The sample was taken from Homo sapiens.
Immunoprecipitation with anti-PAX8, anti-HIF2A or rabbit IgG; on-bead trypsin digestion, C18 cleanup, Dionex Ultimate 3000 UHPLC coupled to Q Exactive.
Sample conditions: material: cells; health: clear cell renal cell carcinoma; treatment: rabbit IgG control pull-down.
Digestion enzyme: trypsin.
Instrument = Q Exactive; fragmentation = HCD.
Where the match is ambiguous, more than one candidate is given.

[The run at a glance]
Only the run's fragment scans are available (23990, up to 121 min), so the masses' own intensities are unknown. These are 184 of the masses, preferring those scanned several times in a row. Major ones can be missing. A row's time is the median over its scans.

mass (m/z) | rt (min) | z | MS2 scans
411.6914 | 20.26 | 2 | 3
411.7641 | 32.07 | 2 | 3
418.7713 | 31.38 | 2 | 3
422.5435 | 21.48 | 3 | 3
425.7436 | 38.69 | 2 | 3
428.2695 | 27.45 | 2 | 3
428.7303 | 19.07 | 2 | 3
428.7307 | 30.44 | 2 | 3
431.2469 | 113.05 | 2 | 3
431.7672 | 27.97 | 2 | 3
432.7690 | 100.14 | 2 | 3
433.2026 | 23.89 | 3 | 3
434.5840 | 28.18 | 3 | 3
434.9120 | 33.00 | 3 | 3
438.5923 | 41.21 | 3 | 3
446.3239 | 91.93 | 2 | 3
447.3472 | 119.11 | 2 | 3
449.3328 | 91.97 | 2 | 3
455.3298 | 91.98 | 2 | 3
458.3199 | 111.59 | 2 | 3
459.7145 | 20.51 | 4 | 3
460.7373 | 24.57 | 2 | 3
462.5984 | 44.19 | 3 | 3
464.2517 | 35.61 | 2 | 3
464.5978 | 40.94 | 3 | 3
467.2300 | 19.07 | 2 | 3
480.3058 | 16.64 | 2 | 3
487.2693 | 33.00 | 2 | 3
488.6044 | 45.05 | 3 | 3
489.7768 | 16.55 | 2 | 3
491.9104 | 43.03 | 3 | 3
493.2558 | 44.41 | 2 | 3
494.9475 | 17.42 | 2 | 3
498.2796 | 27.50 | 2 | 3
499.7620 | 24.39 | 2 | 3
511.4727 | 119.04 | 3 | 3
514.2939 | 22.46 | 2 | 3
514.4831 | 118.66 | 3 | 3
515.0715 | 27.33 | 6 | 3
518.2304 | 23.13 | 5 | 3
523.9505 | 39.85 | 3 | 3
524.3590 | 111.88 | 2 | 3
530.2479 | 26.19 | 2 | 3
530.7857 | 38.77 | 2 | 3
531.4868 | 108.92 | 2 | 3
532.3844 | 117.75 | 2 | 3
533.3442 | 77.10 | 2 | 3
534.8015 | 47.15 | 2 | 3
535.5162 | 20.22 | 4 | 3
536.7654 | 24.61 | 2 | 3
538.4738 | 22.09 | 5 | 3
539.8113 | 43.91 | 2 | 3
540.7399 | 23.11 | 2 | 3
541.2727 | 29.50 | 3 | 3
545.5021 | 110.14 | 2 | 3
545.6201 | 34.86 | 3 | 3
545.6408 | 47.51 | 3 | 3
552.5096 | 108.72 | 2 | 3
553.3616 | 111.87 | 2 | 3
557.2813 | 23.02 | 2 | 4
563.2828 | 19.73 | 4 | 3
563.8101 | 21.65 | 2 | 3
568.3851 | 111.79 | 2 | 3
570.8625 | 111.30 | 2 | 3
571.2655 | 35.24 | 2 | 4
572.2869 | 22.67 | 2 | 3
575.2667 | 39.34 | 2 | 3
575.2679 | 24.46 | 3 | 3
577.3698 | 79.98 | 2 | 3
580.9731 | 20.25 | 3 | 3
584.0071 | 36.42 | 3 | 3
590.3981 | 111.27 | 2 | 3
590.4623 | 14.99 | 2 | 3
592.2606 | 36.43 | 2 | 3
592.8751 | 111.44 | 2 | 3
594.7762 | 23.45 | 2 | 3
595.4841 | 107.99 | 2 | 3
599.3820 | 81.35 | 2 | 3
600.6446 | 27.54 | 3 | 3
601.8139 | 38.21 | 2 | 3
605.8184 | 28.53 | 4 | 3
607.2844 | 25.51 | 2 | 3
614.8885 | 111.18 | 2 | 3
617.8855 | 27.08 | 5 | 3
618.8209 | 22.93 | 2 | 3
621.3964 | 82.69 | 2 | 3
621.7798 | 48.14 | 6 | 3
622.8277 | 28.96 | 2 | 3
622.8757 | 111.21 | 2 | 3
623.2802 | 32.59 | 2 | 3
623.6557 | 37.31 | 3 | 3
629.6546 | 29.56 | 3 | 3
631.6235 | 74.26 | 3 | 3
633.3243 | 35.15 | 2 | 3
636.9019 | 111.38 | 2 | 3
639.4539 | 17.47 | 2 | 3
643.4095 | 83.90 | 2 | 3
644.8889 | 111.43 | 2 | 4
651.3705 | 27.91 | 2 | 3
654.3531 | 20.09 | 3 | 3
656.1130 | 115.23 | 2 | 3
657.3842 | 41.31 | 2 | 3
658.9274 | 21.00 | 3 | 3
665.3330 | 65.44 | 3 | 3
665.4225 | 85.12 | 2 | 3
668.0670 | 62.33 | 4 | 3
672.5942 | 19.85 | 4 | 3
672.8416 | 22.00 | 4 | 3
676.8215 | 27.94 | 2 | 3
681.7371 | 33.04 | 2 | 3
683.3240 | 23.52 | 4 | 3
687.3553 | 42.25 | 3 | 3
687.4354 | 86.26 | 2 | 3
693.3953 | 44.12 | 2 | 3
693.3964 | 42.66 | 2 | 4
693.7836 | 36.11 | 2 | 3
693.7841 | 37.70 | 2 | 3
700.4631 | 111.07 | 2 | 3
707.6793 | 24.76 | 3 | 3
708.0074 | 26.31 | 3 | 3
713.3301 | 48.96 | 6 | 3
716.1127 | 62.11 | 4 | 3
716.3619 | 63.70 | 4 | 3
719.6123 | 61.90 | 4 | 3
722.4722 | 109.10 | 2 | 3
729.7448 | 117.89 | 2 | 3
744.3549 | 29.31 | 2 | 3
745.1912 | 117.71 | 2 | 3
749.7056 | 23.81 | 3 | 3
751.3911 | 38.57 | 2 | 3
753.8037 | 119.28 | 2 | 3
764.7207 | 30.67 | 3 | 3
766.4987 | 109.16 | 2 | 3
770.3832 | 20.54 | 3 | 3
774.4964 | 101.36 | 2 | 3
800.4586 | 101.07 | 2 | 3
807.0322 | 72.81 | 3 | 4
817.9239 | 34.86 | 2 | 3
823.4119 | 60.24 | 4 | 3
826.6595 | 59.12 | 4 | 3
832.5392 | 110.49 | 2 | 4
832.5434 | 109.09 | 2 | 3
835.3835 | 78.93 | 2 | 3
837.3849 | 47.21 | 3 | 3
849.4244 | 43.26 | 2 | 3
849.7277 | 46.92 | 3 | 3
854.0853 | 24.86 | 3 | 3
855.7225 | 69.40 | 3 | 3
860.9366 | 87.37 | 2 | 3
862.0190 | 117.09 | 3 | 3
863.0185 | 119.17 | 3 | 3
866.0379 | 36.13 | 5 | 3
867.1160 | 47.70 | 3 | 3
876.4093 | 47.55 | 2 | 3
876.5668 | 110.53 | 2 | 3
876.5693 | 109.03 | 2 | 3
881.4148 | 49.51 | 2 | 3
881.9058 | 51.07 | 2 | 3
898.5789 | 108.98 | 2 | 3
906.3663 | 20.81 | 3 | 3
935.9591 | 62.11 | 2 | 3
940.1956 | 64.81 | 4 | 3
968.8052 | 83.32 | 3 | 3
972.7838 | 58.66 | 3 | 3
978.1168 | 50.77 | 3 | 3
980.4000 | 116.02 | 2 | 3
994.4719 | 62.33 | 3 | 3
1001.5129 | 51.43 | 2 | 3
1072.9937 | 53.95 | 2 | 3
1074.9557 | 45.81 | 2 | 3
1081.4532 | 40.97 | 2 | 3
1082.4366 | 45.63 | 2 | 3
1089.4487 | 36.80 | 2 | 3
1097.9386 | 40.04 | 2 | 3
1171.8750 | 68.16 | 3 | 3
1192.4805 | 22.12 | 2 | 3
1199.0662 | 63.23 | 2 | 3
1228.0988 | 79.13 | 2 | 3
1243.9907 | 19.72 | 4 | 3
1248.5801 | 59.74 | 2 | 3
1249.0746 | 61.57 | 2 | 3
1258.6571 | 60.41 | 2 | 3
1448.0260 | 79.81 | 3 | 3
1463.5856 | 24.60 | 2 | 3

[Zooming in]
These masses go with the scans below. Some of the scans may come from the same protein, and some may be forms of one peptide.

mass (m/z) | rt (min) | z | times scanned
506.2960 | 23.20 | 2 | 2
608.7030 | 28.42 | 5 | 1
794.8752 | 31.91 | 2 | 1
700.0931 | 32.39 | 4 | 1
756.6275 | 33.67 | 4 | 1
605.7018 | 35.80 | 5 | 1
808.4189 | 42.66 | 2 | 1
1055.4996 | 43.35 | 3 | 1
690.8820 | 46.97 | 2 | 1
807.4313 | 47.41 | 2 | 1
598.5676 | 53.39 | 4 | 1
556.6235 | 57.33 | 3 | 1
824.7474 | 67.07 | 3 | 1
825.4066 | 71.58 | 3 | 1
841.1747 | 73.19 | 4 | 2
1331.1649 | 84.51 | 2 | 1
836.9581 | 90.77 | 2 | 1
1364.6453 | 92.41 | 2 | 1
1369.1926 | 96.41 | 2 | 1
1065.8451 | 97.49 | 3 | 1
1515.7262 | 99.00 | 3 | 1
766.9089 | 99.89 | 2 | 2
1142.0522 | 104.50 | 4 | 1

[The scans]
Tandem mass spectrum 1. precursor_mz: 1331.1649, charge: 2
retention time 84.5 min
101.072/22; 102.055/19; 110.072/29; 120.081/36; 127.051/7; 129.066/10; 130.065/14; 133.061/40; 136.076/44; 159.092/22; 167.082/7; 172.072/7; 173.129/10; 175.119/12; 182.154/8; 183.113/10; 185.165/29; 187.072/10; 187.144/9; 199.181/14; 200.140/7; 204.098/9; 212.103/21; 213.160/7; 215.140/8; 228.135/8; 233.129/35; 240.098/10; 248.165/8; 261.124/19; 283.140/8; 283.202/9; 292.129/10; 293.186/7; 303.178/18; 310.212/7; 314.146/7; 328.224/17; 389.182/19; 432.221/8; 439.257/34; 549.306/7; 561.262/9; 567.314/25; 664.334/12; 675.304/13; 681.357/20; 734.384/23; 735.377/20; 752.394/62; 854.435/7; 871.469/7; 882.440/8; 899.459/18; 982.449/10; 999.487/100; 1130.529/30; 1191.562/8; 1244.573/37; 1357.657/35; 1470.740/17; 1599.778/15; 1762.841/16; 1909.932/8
Rank 1: FQ(deam)GKTVTIWEIINSEYFTAEQR, probability 0.55; FQGKTVTIWEIINSEYFTAEQR via the M+1 peak, probability 0.25; something else, probability 0.20
Deamidation and a 13C precursor both add about 1 Da.
From: Plectin (PLEC, Q15149)
Fragment matches (first sequence): 175.12 [y(1)+]; 303.18 [y(2)+]; 432.22 [y(3)+]; 1130.53 [y(9)+]; 1244.57 [y(10)+]; 1357.66 [y(11)+]; 1470.74 [y(12)+]; 1599.78 [y(13)+]; 101.07 [immonium Q]; 102.06 [immonium E]; 120.08 [immonium F]; 136.08 [immonium Y]; 159.09 [immonium W]

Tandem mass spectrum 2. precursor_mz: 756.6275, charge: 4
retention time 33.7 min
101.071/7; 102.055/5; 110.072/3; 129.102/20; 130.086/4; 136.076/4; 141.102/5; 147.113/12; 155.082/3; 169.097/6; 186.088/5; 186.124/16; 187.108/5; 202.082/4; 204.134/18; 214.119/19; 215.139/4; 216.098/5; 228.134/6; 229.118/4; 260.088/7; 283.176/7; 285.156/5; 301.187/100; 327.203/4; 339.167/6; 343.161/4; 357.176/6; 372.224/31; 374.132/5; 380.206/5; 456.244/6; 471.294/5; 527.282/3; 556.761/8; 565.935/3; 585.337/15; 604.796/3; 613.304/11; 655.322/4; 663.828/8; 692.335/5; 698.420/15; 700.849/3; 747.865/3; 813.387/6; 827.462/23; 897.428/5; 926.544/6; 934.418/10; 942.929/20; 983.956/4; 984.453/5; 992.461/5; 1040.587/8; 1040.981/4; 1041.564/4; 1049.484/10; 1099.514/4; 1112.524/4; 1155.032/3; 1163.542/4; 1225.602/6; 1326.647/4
Rank 1: KNHKEEMSQLTGQNSGDVNVEINVAPGK, probability 0.99
From: Keratin, type I cytoskeletal 9 (KRT9, P35527) (or a close relative), a common contaminant
Fragment matches: 147.11 [y(1)+]; 204.13 [y(2)+]; 301.19 [y(3)+]; 372.22 [y(4)+]; 471.29 [y(5)+]; 585.34 [y(6)+]; 698.42 [y(7)+]; 827.46 [y(8)+]; 380.21 [b(3)+]; 897.43 [b(7)+]; 984.45 [b(8)+]; 1112.52 [b(9)+]; 556.76 [b(9)++]; 1225.60 [b(10)+]; 613.30 [b(10)++]; 1326.65 [b(11)+]; 663.83 [b(11)++]; 692.34 [b(12)++]; 813.39 [b(14)++]; 942.93 [b(17)++]; 992.46 [b(18)++]; 1049.48 [b(19)++]; 1163.54 [b(21)++]; 129.10 [y(1)-H2O+]; 130.09 [y(1)-NH3+]; 186.12 [y(2)-H2O+]; 187.11 [y(2)-NH3+]; 283.18 [y(3)-H2O+]; 604.80 [b(10)-NH3++]; 934.42 [b(17)-NH3++]; 983.96 [b(18)-NH3++]; 1040.98 [b(19)-NH3++]; 1155.03 [b(21)-NH3++]; 141.10 [int(AP-CO)]; 155.08 [int(PG)]; 169.10 [int(AP)]; 186.09 [int(GQ)]; 202.08 [int(NS)]; 214.12 [int(VN)]; 215.14 [int(LT)]; 216.10 [int(SQ)]; 228.13 [int(IN)]; 229.12 [int(VE)]; 260.09 [int(SGD)]; 285.16 [int(NVA)]; 327.20 [int(INV)]; 339.17 [int(EIN-H2O)]; 343.16 [int(NVE)]; 357.18 [int(EIN)]; 374.13 [int(NSGD)]; 456.24 [int(NVEI)]; 101.07 [immonium Q]; 102.06 [immonium E]; 110.07 [immonium H]

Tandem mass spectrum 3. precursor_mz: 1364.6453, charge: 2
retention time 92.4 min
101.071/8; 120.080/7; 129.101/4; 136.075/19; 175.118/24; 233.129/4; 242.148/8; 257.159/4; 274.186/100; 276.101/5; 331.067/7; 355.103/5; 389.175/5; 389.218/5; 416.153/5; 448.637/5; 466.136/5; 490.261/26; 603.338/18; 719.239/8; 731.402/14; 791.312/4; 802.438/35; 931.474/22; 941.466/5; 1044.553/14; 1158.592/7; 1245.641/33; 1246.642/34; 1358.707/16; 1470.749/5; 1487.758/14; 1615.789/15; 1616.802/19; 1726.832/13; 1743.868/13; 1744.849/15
Rank 1: YC[+45.9877]GQLQMIQEQ[+0.9840]ISNLEAQITDVR via the M+1 peak, probability 0.85; something else, probability 0.15
From: Keratin, type I cytoskeletal 9 (KRT9, P35527) (or a close relative), a common contaminant
Fragment matches: 175.12 [y(1)+]; 274.19 [y(2)+]; 389.22 [y(3)+]; 490.26 [y(4)+]; 603.34 [y(5)+]; 731.40 [y(6)+]; 802.44 [y(7)+]; 931.47 [y(8)+]; 1044.55 [y(9)+]; 1158.59 [y(10)+]; 1245.64 [y(11)+]; 1358.71 [y(12)+]; 1487.76 [y(13)+]; 1616.80 [y(14)+]; 1744.85 [y(15)+]; 257.16 [y(2)-NH3+]; 1470.75 [y(13)-NH3+]; 1726.83 [y(15)-H2O+]; 242.15 [int(QL)]; 101.07 [immonium Q]; 136.08 [immonium Y]; 1246.64 [y(11)+ iso1]

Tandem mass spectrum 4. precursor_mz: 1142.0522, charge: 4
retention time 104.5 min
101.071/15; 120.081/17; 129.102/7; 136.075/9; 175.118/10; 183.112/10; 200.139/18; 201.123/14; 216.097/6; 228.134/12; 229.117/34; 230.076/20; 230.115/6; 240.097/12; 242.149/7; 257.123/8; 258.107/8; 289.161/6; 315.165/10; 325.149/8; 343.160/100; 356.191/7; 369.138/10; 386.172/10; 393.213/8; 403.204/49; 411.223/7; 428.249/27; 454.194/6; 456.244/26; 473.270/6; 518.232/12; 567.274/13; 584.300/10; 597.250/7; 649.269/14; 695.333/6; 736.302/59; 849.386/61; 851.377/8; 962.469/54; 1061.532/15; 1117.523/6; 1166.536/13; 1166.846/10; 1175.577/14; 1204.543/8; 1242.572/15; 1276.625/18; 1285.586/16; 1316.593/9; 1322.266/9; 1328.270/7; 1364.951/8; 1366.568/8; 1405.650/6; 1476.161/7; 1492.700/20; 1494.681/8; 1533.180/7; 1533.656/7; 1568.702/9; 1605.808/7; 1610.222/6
Rank 1: LDNLQQEIDFLTALYQAELSQM(ox)QTQISETNVILSMDNNR and a sodium ion in place of a proton (+21.982 Da), position not fixed by the fragments, probability 0.90
From: Keratin, type II cytoskeletal 1 (KRT1, P04264) (or a close relative), a common contaminant
Fragment matches: 175.12 [y(1)+]; 289.16 [y(2)+]; 403.20 [y(3)+]; 518.23 [y(4)+]; 649.27 [y(5)+]; 736.30 [y(6)+]; 849.39 [y(7)+]; 962.47 [y(8)+]; 1061.53 [y(9)+]; 1175.58 [y(10)+]; 1276.63 [y(11)+]; 1492.70 [y(13)+]; 1476.16 [y(25)++]; 229.12 [b(2)+]; 343.16 [b(3)+]; 456.24 [b(4)+]; 584.30 [b(5)+]; 386.17 [y(3)-NH3+]; 325.15 [b(3)-H2O+]; 567.27 [b(5)-NH3+]; 695.33 [b(6)-NH3+]; 201.12 [a(2)+]; 315.17 [a(3)+]; 428.25 [a(4)+]; 200.14 [int(NL-CO)]; 216.10 [int(SQ)]; 228.13 [int(NL)]; 230.08 [int(DN)]; 240.10 [int(QE-H2O)]; 242.15 [int(LQ)]; 257.12 [int(QQ)]; 258.11 [int(QE)]; 356.19 [int(NLQ)]; 101.07 [immonium Q]; 120.08 [immonium F]; 136.08 [immonium Y]

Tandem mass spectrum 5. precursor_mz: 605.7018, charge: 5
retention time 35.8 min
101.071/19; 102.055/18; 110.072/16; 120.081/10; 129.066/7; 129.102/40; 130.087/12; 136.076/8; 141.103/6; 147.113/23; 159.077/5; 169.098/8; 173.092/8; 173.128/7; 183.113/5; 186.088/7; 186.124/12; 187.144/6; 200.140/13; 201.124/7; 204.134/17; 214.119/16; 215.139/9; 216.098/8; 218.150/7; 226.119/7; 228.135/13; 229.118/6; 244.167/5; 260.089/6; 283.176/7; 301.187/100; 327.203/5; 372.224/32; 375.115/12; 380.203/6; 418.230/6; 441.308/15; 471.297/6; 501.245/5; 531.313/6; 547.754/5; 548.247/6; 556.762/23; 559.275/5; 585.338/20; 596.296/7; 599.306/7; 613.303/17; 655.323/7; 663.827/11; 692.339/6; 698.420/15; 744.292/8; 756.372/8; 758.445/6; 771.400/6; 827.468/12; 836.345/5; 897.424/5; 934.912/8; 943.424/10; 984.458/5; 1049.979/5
Compared with scan 2, the neutral mass is about 0.99 Da heavier. Recurring here: that scan's y(1)+, y(2)+, y(3)+, y(4)+, y(5)+, y(6)+, y(7)+ and y(8)+. Moved by the same mass, divided by the ion's charge: scan 2's b(17)++ to 943.42, b(19)++ to 1049.98.
Rank 1: KNHKEEMSQLTGQN(deam)SGDVNVEINVAPGK, probability 0.80; KNHKEEMSQLTGQNSGDVN(deam)VEINVAPGK, probability 0.10
The fragments leave the site open.
From: Keratin, type I cytoskeletal 9 (KRT9, P35527) (or a close relative), a common contaminant
Fragment matches (first sequence): 147.11 [y(1)+]; 204.13 [y(2)+]; 301.19 [y(3)+]; 372.22 [y(4)+]; 471.30 [y(5)+]; 585.34 [y(6)+]; 698.42 [y(7)+]; 827.47 [y(8)+]; 380.20 [b(3)+]; 897.42 [b(7)+]; 984.46 [b(8)+]; 556.76 [b(9)++]; 613.30 [b(10)++]; 663.83 [b(11)++]; 692.34 [b(12)++]; 756.37 [b(13)++]; 943.42 [b(17)++]; 1049.98 [b(19)++]; 129.10 [y(1)-H2O+]; 130.09 [y(1)-NH3+]; 186.12 [y(2)-H2O+]; 283.18 [y(3)-H2O+]; 226.12 [b(2)-NH3+]; 547.75 [b(9)-H2O++]; 548.25 [b(9)-NH3++]; 934.91 [b(17)-NH3++]; 141.10 [int(AP-CO)]; 159.08 [int(TG)]; 169.10 [int(AP)]; 186.09 [int(GQ)]; 187.14 [int(LT-CO)]; 200.14 [int(IN-CO)]; 201.12 [int(VE-CO)]; 214.12 [int(VN)]; 215.14 [int(LT)]; 216.10 [int(SQ)]; 228.14 [int(IN)]; 229.12 [int(VE)]; 260.09 [int(N(deam)SG)]; 327.20 [int(INV)]; 375.12 [int(N(deam)SGD)]; 101.07 [immonium Q]; 102.06 [immonium E]; 110.07 [immonium H]

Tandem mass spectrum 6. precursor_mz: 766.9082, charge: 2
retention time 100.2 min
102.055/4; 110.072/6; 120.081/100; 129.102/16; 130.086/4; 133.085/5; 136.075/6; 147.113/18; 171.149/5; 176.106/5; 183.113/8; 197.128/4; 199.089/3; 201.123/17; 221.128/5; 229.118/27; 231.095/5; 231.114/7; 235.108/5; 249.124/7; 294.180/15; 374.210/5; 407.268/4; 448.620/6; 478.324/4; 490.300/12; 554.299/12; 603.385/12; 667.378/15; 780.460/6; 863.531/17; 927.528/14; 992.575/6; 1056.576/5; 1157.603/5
Rank 1: LDFTEFLLM(ox)IFK, probability 0.99
From: Filaggrin-2 (FLG2, Q5D862), a common contaminant
Fragment matches: 147.11 [y(1)+]; 294.18 [y(2)+]; 407.27 [y(3)+]; 554.30 [y(4)+]; 667.38 [y(5)+]; 780.46 [y(6)+]; 927.53 [y(7)+]; 1056.58 [y(8)+]; 229.12 [b(2)+]; 129.10 [y(1)-H2O+]; 130.09 [y(1)-NH3+]; 490.30 [y(4)-CH4SO+]; 603.39 [y(5)-CH4SO+]; 863.53 [y(7)-CH4SO+]; 992.58 [y(8)-CH4SO+]; 201.12 [a(2)+]; 221.13 [int(FT-CO)]; 231.10 [int(TE)]; 249.12 [int(FT)]; 374.21 [int(LLM(ox))]; 102.06 [immonium E]; 120.08 [immonium F]

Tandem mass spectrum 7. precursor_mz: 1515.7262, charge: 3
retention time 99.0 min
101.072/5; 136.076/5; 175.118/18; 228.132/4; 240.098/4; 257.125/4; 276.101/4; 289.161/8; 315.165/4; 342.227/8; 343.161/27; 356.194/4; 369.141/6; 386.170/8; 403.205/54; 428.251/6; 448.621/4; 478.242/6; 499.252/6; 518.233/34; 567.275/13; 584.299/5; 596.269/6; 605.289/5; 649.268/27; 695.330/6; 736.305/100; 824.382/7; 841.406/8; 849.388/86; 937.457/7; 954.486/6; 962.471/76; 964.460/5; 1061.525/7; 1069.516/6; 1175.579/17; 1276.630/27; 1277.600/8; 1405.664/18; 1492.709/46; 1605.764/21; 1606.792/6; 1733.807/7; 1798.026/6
Rank 1: LDNLQQEIDFLTALYQ(deam)AELSQM(ox)QTQISETNVILSMDNNR via the M+1 peak, probability 0.15; LDNLQQEIDFLTALYQAELSQ(deam)M(ox)QTQISETNVILSMDNNR via the M+1 peak, probability 0.15; LDNLQQEIDFLTALYQ(deam)AELSQM(ox)Q(deam)TQISETNVILSMDNNR, probability 0.10; LDNLQQEIDFLTALYQ(deam)AELSQ(deam)M(ox)QTQISETNVILSMDNNR, probability 0.10; something else, probability 0.50
From: Keratin, type II cytoskeletal 1 (KRT1, P04264) (or a close relative), a common contaminant, if the peptide is right
Fragment matches (first sequence): 175.12 [y(1)+]; 289.16 [y(2)+]; 403.21 [y(3)+]; 518.23 [y(4)+]; 649.27 [y(5)+]; 736.31 [y(6)+]; 849.39 [y(7)+]; 962.47 [y(8)+]; 1061.53 [y(9)+]; 1175.58 [y(10)+]; 1276.63 [y(11)+]; 1405.66 [y(12)+]; 1492.71 [y(13)+]; 1605.76 [y(14)+]; 343.16 [b(3)+]; 584.30 [b(5)+]; 841.41 [b(7)+]; 954.49 [b(8)+]; 1069.52 [b(9)+]; 567.28 [b(5)-NH3+]; 695.33 [b(6)-NH3+]; 824.38 [b(7)-NH3+]; 937.46 [b(8)-NH3+]; 315.17 [a(3)+]; 228.13 [int(NL)]; 257.13 [int(QQ)]; 276.10 [int(QM(ox))]; 356.19 [int(NLQ)]; 428.25 [int(TNVI)]; 499.25 [int(LQQE)]; 101.07 [immonium Q]; 136.08 [immonium Y]

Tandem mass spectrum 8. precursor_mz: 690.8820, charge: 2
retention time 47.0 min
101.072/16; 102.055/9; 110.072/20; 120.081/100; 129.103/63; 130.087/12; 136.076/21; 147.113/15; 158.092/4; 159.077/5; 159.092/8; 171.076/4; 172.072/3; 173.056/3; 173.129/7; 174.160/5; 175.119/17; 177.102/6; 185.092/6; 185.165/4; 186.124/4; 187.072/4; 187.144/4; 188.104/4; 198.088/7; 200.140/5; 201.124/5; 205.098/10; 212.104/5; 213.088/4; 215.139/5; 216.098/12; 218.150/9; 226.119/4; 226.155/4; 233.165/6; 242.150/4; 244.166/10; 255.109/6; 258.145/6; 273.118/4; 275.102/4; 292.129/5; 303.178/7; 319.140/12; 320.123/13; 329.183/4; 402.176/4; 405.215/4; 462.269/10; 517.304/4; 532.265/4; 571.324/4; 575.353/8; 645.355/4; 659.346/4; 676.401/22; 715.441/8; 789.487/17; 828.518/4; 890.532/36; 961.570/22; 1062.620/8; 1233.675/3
Rank 1: not identified

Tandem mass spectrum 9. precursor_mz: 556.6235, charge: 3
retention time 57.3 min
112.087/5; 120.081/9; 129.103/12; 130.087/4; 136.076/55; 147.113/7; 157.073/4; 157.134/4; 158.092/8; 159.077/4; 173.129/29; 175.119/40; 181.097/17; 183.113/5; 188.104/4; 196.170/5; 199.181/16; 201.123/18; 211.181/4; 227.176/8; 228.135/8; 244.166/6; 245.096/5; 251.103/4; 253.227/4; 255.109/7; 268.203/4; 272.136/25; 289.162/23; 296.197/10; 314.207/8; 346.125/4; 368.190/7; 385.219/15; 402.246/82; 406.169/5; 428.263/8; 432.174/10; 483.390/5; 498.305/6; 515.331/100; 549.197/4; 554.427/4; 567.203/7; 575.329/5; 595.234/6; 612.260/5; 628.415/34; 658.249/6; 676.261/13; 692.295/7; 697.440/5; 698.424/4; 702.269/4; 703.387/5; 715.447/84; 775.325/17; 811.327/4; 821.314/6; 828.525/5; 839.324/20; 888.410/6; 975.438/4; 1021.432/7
Rank 1: no confident match

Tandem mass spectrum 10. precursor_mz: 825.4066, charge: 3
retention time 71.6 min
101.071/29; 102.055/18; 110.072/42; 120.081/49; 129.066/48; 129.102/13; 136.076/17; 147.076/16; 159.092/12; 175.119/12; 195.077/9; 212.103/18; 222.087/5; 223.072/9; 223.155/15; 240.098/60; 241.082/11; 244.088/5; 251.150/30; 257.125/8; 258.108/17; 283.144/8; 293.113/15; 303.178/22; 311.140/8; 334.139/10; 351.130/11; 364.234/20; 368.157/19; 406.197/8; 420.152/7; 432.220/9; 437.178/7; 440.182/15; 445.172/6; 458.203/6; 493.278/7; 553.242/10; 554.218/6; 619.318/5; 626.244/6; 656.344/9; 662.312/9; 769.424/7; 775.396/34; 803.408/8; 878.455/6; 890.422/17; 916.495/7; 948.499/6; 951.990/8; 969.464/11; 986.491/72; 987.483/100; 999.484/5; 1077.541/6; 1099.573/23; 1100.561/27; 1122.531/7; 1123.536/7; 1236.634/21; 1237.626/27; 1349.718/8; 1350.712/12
Rank 1: EQQNAFYEILHLPN(deam)LTEEQR via the M+1 peak, probability 0.90
From: Immunoglobulin G-binding protein A (spa, P38507, Staphylococcus aureus), a common contaminant
Fragment matches: 175.12 [y(1)+]; 303.18 [y(2)+]; 432.22 [y(3)+]; 662.31 [y(5)+]; 775.40 [y(6)+]; 890.42 [y(7)+]; 987.48 [y(8)+]; 1100.56 [y(9)+]; 1237.63 [y(10)+]; 619.32 [y(10)++]; 1350.71 [y(11)+]; 878.46 [y(14)++]; 951.99 [y(15)++]; 258.11 [b(2)+]; 969.46 [y(8)-H2O+]; 240.10 [b(2)-H2O+]; 241.08 [b(2)-NH3+]; 368.16 [b(3)-H2O+]; 553.24 [b(5)-H2O+]; 554.22 [b(5)-NH3+]; 102.06 [a(1)+]; 223.16 [int(LH-CO)]; 251.15 [int(LH)]; 257.13 [int(QQ)]; 283.14 [int(FY-CO)]; 293.11 [int(YE)]; 311.14 [int(FY)]; 364.23 [int(ILH)]; 406.20 [int(YEI)]; 440.18 [int(FYE)]; 493.28 [int(EILH)]; 101.07 [immonium Q]; 110.07 [immonium H]; 120.08 [immonium F]; 136.08 [immonium Y]

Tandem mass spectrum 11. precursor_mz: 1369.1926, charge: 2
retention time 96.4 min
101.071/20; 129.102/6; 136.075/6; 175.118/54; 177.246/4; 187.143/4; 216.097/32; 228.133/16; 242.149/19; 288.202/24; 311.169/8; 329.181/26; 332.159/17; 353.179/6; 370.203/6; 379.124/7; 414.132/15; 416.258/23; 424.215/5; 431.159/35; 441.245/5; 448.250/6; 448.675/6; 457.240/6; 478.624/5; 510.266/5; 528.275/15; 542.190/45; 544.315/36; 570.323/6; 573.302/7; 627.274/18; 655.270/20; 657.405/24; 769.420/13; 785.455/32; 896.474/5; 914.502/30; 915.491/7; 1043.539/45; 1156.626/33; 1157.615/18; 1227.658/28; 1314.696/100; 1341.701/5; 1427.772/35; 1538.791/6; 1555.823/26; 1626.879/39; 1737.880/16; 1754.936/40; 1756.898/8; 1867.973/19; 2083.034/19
Rank 1: YC[+47.9847]VQLSQIQAQISALEEQLQQIR, probability 0.40; something else, probability 0.60
From: Keratin, type I cytoskeletal 10 (KRT10, P13645) (or a close relative), a common contaminant, if the peptide is right
Fragment matches: 175.12 [y(1)+]; 288.20 [y(2)+]; 416.26 [y(3)+]; 544.32 [y(4)+]; 657.41 [y(5)+]; 785.46 [y(6)+]; 914.50 [y(7)+]; 1043.54 [y(8)+]; 1156.63 [y(9)+]; 1227.66 [y(10)+]; 1314.70 [y(11)+]; 1427.77 [y(12)+]; 1555.82 [y(13)+]; 1626.88 [y(14)+]; 1754.94 [y(15)+]; 414.13 [b(3)+]; 542.19 [b(4)+]; 655.27 [b(5)+]; 1538.79 [y(13)-NH3+]; 769.42 [y(13)-H2O++]; 1737.88 [y(15)-NH3+]; 627.27 [a(5)+]; 216.10 [int(SQ)]; 228.13 [int(VQ)]; 242.15 [int(QL)]; 311.17 [int(QLS-H2O)]; 329.18 [int(QLS)]; 379.12 [int(C[+47.9847]VQ)]; 441.25 [int(QIQA)]; 457.24 [int(QLSQ)]; 101.07 [immonium Q]; 136.08 [immonium Y]

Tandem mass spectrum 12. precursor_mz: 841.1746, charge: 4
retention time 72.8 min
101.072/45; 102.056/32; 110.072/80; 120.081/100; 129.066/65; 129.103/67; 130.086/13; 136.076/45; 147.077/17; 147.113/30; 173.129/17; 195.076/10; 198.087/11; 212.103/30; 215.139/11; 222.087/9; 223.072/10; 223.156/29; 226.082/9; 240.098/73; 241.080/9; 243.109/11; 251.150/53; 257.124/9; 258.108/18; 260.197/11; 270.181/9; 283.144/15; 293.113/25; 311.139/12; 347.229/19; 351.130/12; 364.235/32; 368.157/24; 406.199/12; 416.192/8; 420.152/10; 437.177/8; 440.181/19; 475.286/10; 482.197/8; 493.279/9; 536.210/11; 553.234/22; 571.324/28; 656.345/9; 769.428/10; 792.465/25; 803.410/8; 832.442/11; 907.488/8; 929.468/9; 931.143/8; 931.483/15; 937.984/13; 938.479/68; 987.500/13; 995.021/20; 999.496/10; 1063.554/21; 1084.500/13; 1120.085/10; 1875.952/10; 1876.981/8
Rank 1: EQQNAFYEILHLPN(deam)LTEEQRN(deam)GFIQSLK, probability 0.85; something else, probability 0.15
From: Immunoglobulin G-binding protein A (spa, P38507, Staphylococcus aureus), a common contaminant
Fragment matches: 147.11 [y(1)+]; 260.20 [y(2)+]; 347.23 [y(3)+]; 475.29 [y(4)+]; 792.47 [y(7)+]; 907.49 [y(8)+]; 832.44 [y(14)++]; 1875.95 [y(16)+]; 938.48 [y(16)++]; 995.02 [y(17)++]; 1063.55 [y(18)++]; 1120.09 [y(19)++]; 931.14 [y(23)+++]; 258.11 [b(2)+]; 129.10 [y(1)-H2O+]; 130.09 [y(1)-NH3+]; 929.47 [y(16)-H2O++]; 240.10 [b(2)-H2O+]; 241.08 [b(2)-NH3+]; 368.16 [b(3)-H2O+]; 482.20 [b(4)-H2O+]; 553.23 [b(5)-H2O+]; 102.06 [a(1)+]; 215.14 [int(LT)]; 223.16 [int(LH-CO)]; 243.11 [int(QN)]; 251.15 [int(LH)]; 257.12 [int(QQ)]; 283.14 [int(FY-CO)]; 293.11 [int(YE)]; 311.14 [int(FY)]; 364.24 [int(ILH)]; 406.20 [int(YEI)]; 440.18 [int(FYE)]; 493.28 [int(EILH)]; 101.07 [immonium Q]; 110.07 [immonium H]; 120.08 [immonium F]; 136.08 [immonium Y]; 931.48 [y(23)+++ iso1]

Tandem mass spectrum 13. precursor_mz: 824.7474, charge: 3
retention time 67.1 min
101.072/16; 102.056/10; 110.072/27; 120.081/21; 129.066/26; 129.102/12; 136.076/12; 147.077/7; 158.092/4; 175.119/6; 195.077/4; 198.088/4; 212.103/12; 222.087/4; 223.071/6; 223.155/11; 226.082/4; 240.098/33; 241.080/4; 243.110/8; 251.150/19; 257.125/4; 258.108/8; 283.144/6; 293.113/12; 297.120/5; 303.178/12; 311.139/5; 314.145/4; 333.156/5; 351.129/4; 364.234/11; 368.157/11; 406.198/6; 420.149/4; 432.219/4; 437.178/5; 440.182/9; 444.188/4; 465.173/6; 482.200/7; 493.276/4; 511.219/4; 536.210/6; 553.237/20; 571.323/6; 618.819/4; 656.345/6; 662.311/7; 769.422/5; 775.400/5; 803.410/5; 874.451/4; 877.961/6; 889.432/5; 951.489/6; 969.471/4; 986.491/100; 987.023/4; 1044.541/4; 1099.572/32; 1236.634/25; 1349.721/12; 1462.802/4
Against scan 12, the neutral mass is about 889.45 Da lighter. Shared peaks include scan 12's b(2)+. Shifted by that mass, divided by the ion's charge: that scan's y(16)+ to 986.49 (y(8)+ here), y(18)++ to 618.82 (y(10)++ here).
Rank 1: EQQNAFYEILHLPNLTEEQR, probability 0.99
From: Immunoglobulin G-binding protein A (spa, P38507, Staphylococcus aureus), a common contaminant
Fragment matches: 175.12 [y(1)+]; 303.18 [y(2)+]; 432.22 [y(3)+]; 662.31 [y(5)+]; 775.40 [y(6)+]; 889.43 [y(7)+]; 986.49 [y(8)+]; 1099.57 [y(9)+]; 1236.63 [y(10)+]; 618.82 [y(10)++]; 1349.72 [y(11)+]; 1462.80 [y(12)+]; 877.96 [y(14)++]; 951.49 [y(15)++]; 987.02 [y(16)++]; 258.11 [b(2)+]; 158.09 [y(1)-NH3+]; 969.47 [y(8)-NH3+]; 240.10 [b(2)-H2O+]; 241.08 [b(2)-NH3+]; 368.16 [b(3)-H2O+]; 482.20 [b(4)-H2O+]; 553.24 [b(5)-H2O+]; 102.06 [a(1)+]; 212.10 [int(PN)]; 223.16 [int(LH-CO)]; 243.11 [int(QN)]; 251.15 [int(LH)]; 257.13 [int(QQ)]; 283.14 [int(FY-CO)]; 293.11 [int(YE)]; 311.14 [int(FY)]; 314.15 [int(QNA)]; 333.16 [int(NAF)]; 364.23 [int(ILH)]; 406.20 [int(YEI)]; 440.18 [int(FYE)]; 493.28 [int(EILH)]; 511.22 [int(AFYE)]; 101.07 [immonium Q]; 110.07 [immonium H]; 120.08 [immonium F]; 136.08 [immonium Y]

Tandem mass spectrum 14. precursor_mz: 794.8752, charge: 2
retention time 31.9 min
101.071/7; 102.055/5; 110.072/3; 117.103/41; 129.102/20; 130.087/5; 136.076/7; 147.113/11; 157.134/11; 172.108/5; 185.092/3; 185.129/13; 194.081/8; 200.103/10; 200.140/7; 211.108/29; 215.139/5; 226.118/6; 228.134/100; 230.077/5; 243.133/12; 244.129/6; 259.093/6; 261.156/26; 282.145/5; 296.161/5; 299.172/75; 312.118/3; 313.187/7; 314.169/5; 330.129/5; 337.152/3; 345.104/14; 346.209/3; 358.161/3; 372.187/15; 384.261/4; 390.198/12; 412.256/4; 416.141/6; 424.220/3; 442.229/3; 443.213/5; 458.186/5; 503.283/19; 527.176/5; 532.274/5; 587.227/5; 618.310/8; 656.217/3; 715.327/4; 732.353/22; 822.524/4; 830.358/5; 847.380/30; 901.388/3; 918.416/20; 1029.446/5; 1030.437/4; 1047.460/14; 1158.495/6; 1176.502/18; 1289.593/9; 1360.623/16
Rank 1: VQALEEAN(deam)NDLENK via the M+1 peak, probability 0.90
From: Keratin, type I cytoskeletal 9 (KRT9, P35527) (or a close relative), a common contaminant
Fragment matches: 147.11 [y(1)+]; 261.16 [y(2)+]; 390.20 [y(3)+]; 503.28 [y(4)+]; 618.31 [y(5)+]; 732.35 [y(6)+]; 847.38 [y(7)+]; 918.42 [y(8)+]; 1047.46 [y(9)+]; 1176.50 [y(10)+]; 1289.59 [y(11)+]; 1360.62 [y(12)+]; 228.13 [b(2)+]; 299.17 [b(3)+]; 412.26 [b(4)+]; 129.10 [y(1)-H2O+]; 130.09 [y(1)-NH3+]; 244.13 [y(2)-NH3+]; 372.19 [y(3)-H2O+]; 715.33 [y(6)-NH3+]; 830.36 [y(7)-NH3+]; 901.39 [y(8)-NH3+]; 1029.45 [y(9)-H2O+]; 1030.44 [y(9)-NH3+]; 1158.50 [y(10)-H2O+]; 211.11 [b(2)-NH3+]; 282.15 [b(3)-NH3+]; 200.14 [a(2)+]; 384.26 [a(4)+]; 157.13 [int(AL-CO)]; 172.11 [int(QA-CO)]; 185.13 [int(AL)]; 200.10 [int(QA)]; 215.14 [int(LE-CO)]; 230.08 [int(N(deam)N)]; 243.13 [int(LE)]; 259.09 [int(EE)]; 296.16 [int(ALE-H2O)]; 312.12 [int(EEA-H2O)]; 313.19 [int(QAL)]; 314.17 [int(ALE)]; 330.13 [int(EEA)]; 345.10 [int(N(deam)ND)]; 358.16 [int(DLE)]; 416.14 [int(AN(deam)ND)]; 442.23 [int(QALE)]; 443.21 [int(ALEE)]; 458.19 [int(N(deam)NDL)]; 101.07 [immonium Q]; 102.06 [immonium E]

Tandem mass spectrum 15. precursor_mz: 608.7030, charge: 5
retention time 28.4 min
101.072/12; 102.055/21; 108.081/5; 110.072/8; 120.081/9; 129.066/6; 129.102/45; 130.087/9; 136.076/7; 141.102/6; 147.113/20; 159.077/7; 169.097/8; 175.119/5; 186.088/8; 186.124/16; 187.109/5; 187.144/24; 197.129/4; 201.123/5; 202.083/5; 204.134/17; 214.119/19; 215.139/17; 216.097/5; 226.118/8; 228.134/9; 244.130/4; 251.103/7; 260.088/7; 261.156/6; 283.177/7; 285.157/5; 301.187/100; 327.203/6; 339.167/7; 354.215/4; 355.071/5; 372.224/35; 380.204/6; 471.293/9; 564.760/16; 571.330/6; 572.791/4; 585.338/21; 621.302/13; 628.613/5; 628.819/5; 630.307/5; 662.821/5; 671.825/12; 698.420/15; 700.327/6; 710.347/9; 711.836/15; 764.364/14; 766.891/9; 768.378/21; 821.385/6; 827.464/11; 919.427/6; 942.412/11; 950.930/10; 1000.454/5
Compared with scan 2, the neutral mass is about 16.00 Da heavier. Shared peaks include scan 2's y(1)+, y(2)+, y(3)+, y(4)+, y(5)+, y(6)+, y(7)+ and y(8)+. Shifted by that mass, divided by the ion's charge: scan 2's b(8)+ to 1000.45, b(9)++ to 564.76, b(10)++ to 621.30, b(11)++ to 671.83, b(14)++ to 821.39.
Rank 1: KNHKEEM(ox)SQLTGQNSGDVNVEINVAPGK, probability 0.99
From: Keratin, type I cytoskeletal 9 (KRT9, P35527) (or a close relative), a common contaminant
Fragment matches: 147.11 [y(1)+]; 204.13 [y(2)+]; 301.19 [y(3)+]; 372.22 [y(4)+]; 471.29 [y(5)+]; 585.34 [y(6)+]; 698.42 [y(7)+]; 827.46 [y(8)+]; 380.20 [b(3)+]; 1000.45 [b(8)+]; 564.76 [b(9)++]; 621.30 [b(10)++]; 671.83 [b(11)++]; 764.36 [b(13)++]; 821.39 [b(14)++]; 950.93 [b(17)++]; 129.10 [y(1)-H2O+]; 130.09 [y(1)-NH3+]; 186.12 [y(2)-H2O+]; 187.11 [y(2)-NH3+]; 283.18 [y(3)-H2O+]; 354.22 [y(4)-H2O+]; 226.12 [b(2)-NH3+]; 662.82 [b(11)-H2O++]; 942.41 [b(17)-NH3++]; 141.10 [int(AP-CO)]; 159.08 [int(TG)]; 169.10 [int(AP)]; 186.09 [int(GQ)]; 187.14 [int(LT-CO)]; 197.13 [int(LT-H2O)]; 202.08 [int(NS)]; 214.12 [int(VN)]; 215.14 [int(LT)]; 216.10 [int(SQ)]; 228.13 [int(IN)]; 260.09 [int(SGD)]; 285.16 [int(NVA)]; 327.20 [int(INV)]; 101.07 [immonium Q]; 102.06 [immonium E]; 110.07 [immonium H]

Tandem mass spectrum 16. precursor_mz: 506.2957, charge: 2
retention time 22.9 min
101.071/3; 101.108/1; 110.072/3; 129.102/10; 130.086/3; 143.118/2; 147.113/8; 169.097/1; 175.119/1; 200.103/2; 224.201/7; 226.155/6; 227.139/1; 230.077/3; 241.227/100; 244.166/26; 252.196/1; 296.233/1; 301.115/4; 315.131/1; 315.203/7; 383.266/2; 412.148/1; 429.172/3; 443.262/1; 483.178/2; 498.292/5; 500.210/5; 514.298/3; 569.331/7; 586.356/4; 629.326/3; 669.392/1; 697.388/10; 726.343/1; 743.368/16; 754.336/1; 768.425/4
Rank 1: RRQQQAPK, probability 0.95
From: Cyclin-dependent kinase-like 4 (CDKL4, Q5MAI5)
Fragment matches: 147.11 [y(1)+]; 244.17 [y(2)+]; 315.20 [y(3)+]; 443.26 [y(4)+]; 569.33 [b(4)+]; 697.39 [b(5)+]; 768.43 [b(6)+]; 129.10 [y(1)-H2O+]; 130.09 [y(1)-NH3+]; 226.16 [y(2)-H2O+]; 227.14 [y(2)-NH3+]; 669.39 [a(5)+]; 101.07 [immonium Q]; 101.11 [immonium K]

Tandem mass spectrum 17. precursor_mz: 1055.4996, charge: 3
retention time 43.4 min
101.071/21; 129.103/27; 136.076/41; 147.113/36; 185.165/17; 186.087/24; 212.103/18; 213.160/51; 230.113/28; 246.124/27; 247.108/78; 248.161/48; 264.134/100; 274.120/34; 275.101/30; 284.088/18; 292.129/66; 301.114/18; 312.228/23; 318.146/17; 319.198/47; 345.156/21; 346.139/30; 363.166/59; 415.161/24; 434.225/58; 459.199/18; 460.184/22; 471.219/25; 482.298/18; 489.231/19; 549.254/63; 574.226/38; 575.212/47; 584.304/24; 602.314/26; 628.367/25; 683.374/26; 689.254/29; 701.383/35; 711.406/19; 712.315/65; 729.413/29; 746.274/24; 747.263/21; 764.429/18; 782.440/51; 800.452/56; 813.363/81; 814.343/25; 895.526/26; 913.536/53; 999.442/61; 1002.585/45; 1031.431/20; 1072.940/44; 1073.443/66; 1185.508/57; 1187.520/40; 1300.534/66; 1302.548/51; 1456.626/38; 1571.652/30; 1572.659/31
Rank 1: MAAADGGGPGGASVGTEEDGGGVGHRTVYLFDR via the M+1 peak, probability 0.50; something else, probability 0.50
From: Structural maintenance of chromosomes flexible hinge domain-containing protein 1 (SMCHD1, A6NHR9), if the peptide is right
Fragment matches: 274.12 [b(3)+]; 345.16 [b(4)+]; 460.18 [b(5)+]; 574.23 [b(7)+]; 701.38 [y(12)-H2O++]; 246.12 [a(3)+]; 136.08 [immonium Y]

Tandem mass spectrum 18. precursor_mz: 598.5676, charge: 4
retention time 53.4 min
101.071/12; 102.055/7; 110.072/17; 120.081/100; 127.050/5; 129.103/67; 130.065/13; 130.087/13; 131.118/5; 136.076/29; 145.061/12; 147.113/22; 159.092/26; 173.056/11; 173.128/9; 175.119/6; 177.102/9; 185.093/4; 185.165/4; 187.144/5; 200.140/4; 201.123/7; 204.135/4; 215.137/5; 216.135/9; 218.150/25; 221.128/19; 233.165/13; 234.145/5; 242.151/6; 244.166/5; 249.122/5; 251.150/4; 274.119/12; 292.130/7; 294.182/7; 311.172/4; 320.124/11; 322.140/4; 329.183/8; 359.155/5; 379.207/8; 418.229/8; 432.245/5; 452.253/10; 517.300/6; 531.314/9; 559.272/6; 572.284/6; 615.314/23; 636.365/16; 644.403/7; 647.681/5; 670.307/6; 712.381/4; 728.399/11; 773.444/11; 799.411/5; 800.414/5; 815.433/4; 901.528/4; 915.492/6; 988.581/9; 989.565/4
Rank 1: N(deam)GFIQSLKDDPSVSKEILAEAK via the M+1 peak, probability 0.90
From: Immunoglobulin G-binding protein A (spa, P38507, Staphylococcus aureus), a common contaminant
Fragment matches: 147.11 [y(1)+]; 218.15 [y(2)+]; 418.23 [y(4)+]; 531.31 [y(5)+]; 644.40 [y(6)+]; 773.44 [y(7)+]; 901.53 [y(8)+]; 988.58 [y(9)+]; 636.37 [y(12)++]; 815.43 [y(15)++]; 915.49 [y(17)++]; 173.06 [b(2)+]; 320.12 [b(3)+]; 129.10 [y(1)-H2O+]; 130.09 [y(1)-NH3+]; 200.14 [y(2)-H2O+]; 201.12 [y(2)-NH3+]; 329.18 [y(3)-H2O+]; 800.41 [b(15)-H2O++]; 145.06 [a(2)+]; 292.13 [a(3)+]; 185.09 [int(PS)]; 216.14 [int(SK)]; 242.15 [int(IQ)]; 359.16 [int(KDD)]; 101.07 [immonium Q]; 102.06 [immonium E]; 120.08 [immonium F]

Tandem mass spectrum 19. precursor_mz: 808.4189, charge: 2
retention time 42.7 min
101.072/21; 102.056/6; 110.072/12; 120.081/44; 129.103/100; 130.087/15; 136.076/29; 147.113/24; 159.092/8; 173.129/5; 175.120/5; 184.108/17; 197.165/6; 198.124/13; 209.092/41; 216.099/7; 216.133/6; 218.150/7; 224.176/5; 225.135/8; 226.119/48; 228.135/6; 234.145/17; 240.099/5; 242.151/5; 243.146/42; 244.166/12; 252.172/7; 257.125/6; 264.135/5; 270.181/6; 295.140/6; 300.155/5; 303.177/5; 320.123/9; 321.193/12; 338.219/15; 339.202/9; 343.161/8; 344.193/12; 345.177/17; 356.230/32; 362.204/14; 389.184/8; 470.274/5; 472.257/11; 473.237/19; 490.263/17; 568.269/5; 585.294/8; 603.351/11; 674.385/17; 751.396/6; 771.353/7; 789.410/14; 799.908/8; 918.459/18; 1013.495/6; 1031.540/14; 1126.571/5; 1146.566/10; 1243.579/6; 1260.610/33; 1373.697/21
Rank 1: NKLNDLEEALQ(deam)Q(deam)AK, probability 0.95
From: Keratin, type II cytoskeletal 2 epidermal (KRT2, P35908) (or a close relative), a common contaminant
Fragment matches: 147.11 [y(1)+]; 218.15 [y(2)+]; 789.41 [y(7)+]; 918.46 [y(8)+]; 1031.54 [y(9)+]; 1146.57 [y(10)+]; 1260.61 [y(11)+]; 1373.70 [y(12)+]; 751.40 [y(13)++]; 243.15 [b(2)+]; 356.23 [b(3)+]; 470.27 [b(4)+]; 585.29 [b(5)+]; 129.10 [y(1)-H2O+]; 130.09 [y(1)-NH3+]; 1013.50 [y(9)-H2O+]; 1243.58 [y(11)-NH3+]; 225.14 [b(2)-H2O+]; 226.12 [b(2)-NH3+]; 338.22 [b(3)-H2O+]; 339.20 [b(3)-NH3+]; 568.27 [b(5)-NH3+]; 799.91 [precursor-NH3++]; 343.16 [int(LND)]; 102.06 [immonium E]

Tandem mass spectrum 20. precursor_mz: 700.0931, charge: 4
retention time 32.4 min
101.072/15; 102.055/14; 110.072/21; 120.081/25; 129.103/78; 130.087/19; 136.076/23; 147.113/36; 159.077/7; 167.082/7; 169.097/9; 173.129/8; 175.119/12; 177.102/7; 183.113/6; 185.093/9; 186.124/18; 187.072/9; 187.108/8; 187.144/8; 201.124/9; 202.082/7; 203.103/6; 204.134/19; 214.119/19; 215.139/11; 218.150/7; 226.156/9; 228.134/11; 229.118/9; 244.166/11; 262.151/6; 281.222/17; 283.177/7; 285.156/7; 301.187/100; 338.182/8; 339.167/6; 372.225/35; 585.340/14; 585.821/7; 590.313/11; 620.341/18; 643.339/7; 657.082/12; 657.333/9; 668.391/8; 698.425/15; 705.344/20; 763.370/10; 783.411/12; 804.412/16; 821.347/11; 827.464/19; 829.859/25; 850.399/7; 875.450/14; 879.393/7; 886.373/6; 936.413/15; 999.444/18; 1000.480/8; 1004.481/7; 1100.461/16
Against scan 15, the neutral mass is about 242.14 Da lighter. The peaks in common include scan 15's y(1)+, y(2)+, y(3)+, y(4)+, y(6)+, y(7)+ and y(8)+. Moved by the same mass, divided by the ion's charge: that scan's b(17)++ to 829.86 (b(15)++ here).
Rank 1: HKEEM(ox)SQLTGQNSGDVNVEINVAPGK, probability 0.90
From: Keratin, type I cytoskeletal 9 (KRT9, P35527) (or a close relative), a common contaminant
Fragment matches: 147.11 [y(1)+]; 204.13 [y(2)+]; 301.19 [y(3)+]; 372.23 [y(4)+]; 585.34 [y(6)+]; 698.43 [y(7)+]; 827.46 [y(8)+]; 886.37 [b(7)+]; 829.86 [b(15)++]; 879.39 [b(16)++]; 936.41 [b(17)++]; 129.10 [y(1)-H2O+]; 130.09 [y(1)-NH3+]; 186.12 [y(2)-H2O+]; 187.11 [y(2)-NH3+]; 283.18 [y(3)-H2O+]; 821.35 [b(15)-NH3++]; 285.16 [int(NVA)]; 101.07 [immonium Q]; 102.06 [immonium E]; 110.07 [immonium H]

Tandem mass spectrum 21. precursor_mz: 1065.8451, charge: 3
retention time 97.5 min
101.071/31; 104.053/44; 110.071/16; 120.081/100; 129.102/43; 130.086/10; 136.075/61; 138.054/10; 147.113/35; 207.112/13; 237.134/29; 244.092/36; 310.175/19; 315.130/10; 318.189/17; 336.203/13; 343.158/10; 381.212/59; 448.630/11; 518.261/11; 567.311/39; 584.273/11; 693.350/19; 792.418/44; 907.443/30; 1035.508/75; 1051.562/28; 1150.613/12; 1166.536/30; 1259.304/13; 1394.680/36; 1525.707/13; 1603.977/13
Rank 1: HVVLDEVDQMLDMGFADQ(deam)VEEILSVAYK via the M+1 peak, probability 0.85; something else, probability 0.15
From: Nucleolar RNA helicase 2 (DDX21, Q9NR30)
Fragment matches: 147.11 [y(1)+]; 310.18 [y(2)+]; 381.21 [y(3)+]; 567.31 [y(5)+]; 1051.56 [y(9)+]; 1150.61 [y(10)+]; 237.13 [b(2)+]; 336.20 [b(3)+]; 693.35 [b(6)+]; 792.42 [b(7)+]; 907.44 [b(8)+]; 1035.51 [b(9)+]; 518.26 [b(9)++]; 1166.54 [b(10)+]; 1394.68 [b(12)+]; 1525.71 [b(13)+]; 129.10 [y(1)-H2O+]; 130.09 [y(1)-NH3+]; 318.19 [b(3)-H2O+]; 244.09 [int(DQ)]; 343.16 [int(VDQ)]; 101.07 [immonium Q]; 104.05 [immonium M]; 110.07 [immonium H]; 120.08 [immonium F]; 136.08 [immonium Y]

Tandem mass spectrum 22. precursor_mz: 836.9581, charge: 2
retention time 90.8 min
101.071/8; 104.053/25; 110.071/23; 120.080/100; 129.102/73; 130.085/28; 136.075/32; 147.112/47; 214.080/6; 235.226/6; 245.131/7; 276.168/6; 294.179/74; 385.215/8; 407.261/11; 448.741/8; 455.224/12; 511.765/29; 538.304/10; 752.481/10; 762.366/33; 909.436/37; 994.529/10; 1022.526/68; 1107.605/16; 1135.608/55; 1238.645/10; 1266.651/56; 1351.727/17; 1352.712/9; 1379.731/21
Against scan 6, the neutral mass is about 140.10 Da heavier. Recurring here: scan 6's y(1)+, y(2)+ and y(3)+.
Rank 1: RLDFTEFLLMIFK, probability 0.99
From: Filaggrin-2 (FLG2, Q5D862), a common contaminant
Fragment matches: 147.11 [y(1)+]; 294.18 [y(2)+]; 407.26 [y(3)+]; 538.30 [y(4)+]; 385.22 [b(3)+]; 762.37 [b(6)+]; 909.44 [b(7)+]; 455.22 [b(7)++]; 1022.53 [b(8)+]; 511.77 [b(8)++]; 1135.61 [b(9)+]; 1266.65 [b(10)+]; 1379.73 [b(11)+]; 129.10 [y(1)-H2O+]; 130.09 [y(1)-NH3+]; 276.17 [y(2)-H2O+]; 994.53 [a(8)+]; 1107.61 [a(9)+]; 1238.65 [a(10)+]; 1351.73 [a(11)+]; 245.13 [int(LM)]; 104.05 [immonium M]; 120.08 [immonium F]

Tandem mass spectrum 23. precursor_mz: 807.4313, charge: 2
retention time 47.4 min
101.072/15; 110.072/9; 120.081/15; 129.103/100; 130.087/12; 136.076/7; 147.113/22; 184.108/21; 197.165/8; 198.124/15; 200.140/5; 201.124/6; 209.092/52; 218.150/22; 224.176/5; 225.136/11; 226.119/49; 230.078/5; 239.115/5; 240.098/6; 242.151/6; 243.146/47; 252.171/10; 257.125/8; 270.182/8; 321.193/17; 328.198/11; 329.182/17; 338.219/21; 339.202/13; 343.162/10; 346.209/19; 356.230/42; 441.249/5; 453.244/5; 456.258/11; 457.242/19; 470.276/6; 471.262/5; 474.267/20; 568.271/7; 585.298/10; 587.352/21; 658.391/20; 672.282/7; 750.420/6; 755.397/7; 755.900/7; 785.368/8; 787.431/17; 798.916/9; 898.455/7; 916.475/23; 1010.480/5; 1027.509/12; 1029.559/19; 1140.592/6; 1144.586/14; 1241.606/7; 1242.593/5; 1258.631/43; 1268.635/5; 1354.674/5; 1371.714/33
Compared with scan 19, the neutral mass is about 1.98 Da lighter. The peaks in common include scan 19's b(2)+, b(3)+, b(4)+, b(5)+, y(1)+ and y(2)+. Moved by the same mass: that scan's y(7)+ to 787.43, y(8)+ to 916.48, y(9)+ to 1029.56, y(10)+ to 1144.59, y(11)+ to 1258.63.
Rank 1: NKLNDLEEALQQAK, probability 0.99
From: Keratin, type II cytoskeletal 2 epidermal (KRT2, P35908) (or a close relative), a common contaminant
Fragment matches: 147.11 [y(1)+]; 218.15 [y(2)+]; 346.21 [y(3)+]; 474.27 [y(4)+]; 587.35 [y(5)+]; 658.39 [y(6)+]; 787.43 [y(7)+]; 916.48 [y(8)+]; 1029.56 [y(9)+]; 1144.59 [y(10)+]; 1258.63 [y(11)+]; 1371.71 [y(12)+]; 243.15 [b(2)+]; 356.23 [b(3)+]; 470.28 [b(4)+]; 585.30 [b(5)+]; 1027.51 [b(9)+]; 1140.59 [b(10)+]; 129.10 [y(1)-H2O+]; 130.09 [y(1)-NH3+]; 200.14 [y(2)-H2O+]; 201.12 [y(2)-NH3+]; 328.20 [y(3)-H2O+]; 329.18 [y(3)-NH3+]; 456.26 [y(4)-H2O+]; 457.24 [y(4)-NH3+]; 1241.61 [y(11)-NH3+]; 225.14 [b(2)-H2O+]; 226.12 [b(2)-NH3+]; 338.22 [b(3)-H2O+]; 339.20 [b(3)-NH3+]; 453.24 [b(4)-NH3+]; 568.27 [b(5)-NH3+]; 1010.48 [b(9)-NH3+]; 798.92 [precursor-NH3++]; 230.08 [int(ND)]; 242.15 [int(LQ)]; 257.13 [int(QQ)]; 343.16 [int(LND)]; 441.25 [int(ALQQ)]; 101.07 [immonium Q]

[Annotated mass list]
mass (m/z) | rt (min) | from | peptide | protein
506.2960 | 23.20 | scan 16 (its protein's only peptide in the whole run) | RRQQQAPK | CDKL4 (rests on one peptide)
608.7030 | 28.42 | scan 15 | KNHKEEM(ox)SQLTGQNSGDVNVEINVAPGK | KRT9 (or a close relative), a contaminant
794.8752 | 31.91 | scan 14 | VQALEEAN(deam)NDLENK via the M+1 peak | KRT9 (or a close relative), a contaminant
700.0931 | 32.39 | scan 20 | HKEEM(ox)SQLTGQNSGDVNVEINVAPGK | KRT9 (or a close relative), a contaminant
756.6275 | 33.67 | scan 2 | KNHKEEMSQLTGQNSGDVNVEINVAPGK | KRT9 (or a close relative), a contaminant
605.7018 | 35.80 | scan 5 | KNHKEEMSQLTGQN(deam)SGDVNVEINVAPGK (site uncertain) | KRT9 (or a close relative), a contaminant
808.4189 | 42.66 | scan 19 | NKLNDLEEALQ(deam)Q(deam)AK | KRT2 (or a close relative), a contaminant
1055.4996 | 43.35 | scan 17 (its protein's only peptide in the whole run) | MAAADGGGPGGASVGTEEDGGGVGHRTVYLFDR via the M+1 peak (uncertain) | SMCHD1, if the peptide is right (rests on one peptide)
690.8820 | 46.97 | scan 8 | not assigned | -
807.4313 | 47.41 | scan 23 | NKLNDLEEALQQAK | KRT2 (or a close relative), a contaminant
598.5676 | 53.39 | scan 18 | N(deam)GFIQSLKDDPSVSKEILAEAK via the M+1 peak | spa of Staphylococcus aureus, a contaminant
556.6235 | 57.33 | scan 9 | not assigned | -
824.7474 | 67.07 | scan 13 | EQQNAFYEILHLPNLTEEQR | spa of Staphylococcus aureus, a contaminant
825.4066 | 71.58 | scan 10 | EQQNAFYEILHLPN(deam)LTEEQR via the M+1 peak | spa of Staphylococcus aureus, a contaminant
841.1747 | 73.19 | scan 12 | EQQNAFYEILHLPN(deam)LTEEQRN(deam)GFIQSLK | spa of Staphylococcus aureus, a contaminant
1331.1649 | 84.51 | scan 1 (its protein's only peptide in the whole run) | FQ(deam)GKTVTIWEIINSEYFTAEQR (uncertain) | PLEC (rests on one peptide)
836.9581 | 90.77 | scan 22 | RLDFTEFLLMIFK | FLG2, a contaminant
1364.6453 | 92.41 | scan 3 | YC[+45.9877]GQLQMIQEQ[+0.9840]ISNLEAQITDVR via the M+1 peak | KRT9 (or a close relative), a contaminant
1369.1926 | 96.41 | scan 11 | YC[+47.9847]VQLSQIQAQISALEEQLQQIR (only a guess) | KRT10 (or a close relative), a contaminant, if the peptide is right
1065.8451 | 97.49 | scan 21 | HVVLDEVDQMLDMGFADQ(deam)VEEILSVAYK via the M+1 peak | DDX21
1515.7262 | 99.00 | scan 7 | LDNLQQEIDFLTALYQ(deam)AELSQM(ox)QTQISETNVILSMDNNR via the M+1 peak (only a guess) | KRT1 (or a close relative), a contaminant, if the peptide is right
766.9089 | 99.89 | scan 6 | LDFTEFLLM(ox)IFK | FLG2, a contaminant
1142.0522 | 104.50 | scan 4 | LDNLQQEIDFLTALYQAELSQM(ox)QTQISETNVILSMDNNR with a sodium ion in place of a proton (+21.982 Da); the site is not settled | KRT1 (or a close relative), a contaminant

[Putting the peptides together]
- Scans 2, 3, 5, 14, 15 and 20: 4 peptides of Keratin, type I cytoskeletal 9 (KRT9, P35527), a common contaminant. These scans cover residues 171-184, 290-317 and 405-427 of its 623 residues.
- Scans 6 and 22: 2 peptides of Filaggrin-2 (FLG2, Q5D862), a common contaminant. These scans cover residues 68-80 of its 2391 residues.
- Scans 10, 12, 13 and 18: 3 peptides of Immunoglobulin G-binding protein A (spa, P38507, Staphylococcus aureus), a common contaminant. These scans cover residues 277-318 of its 508 residues.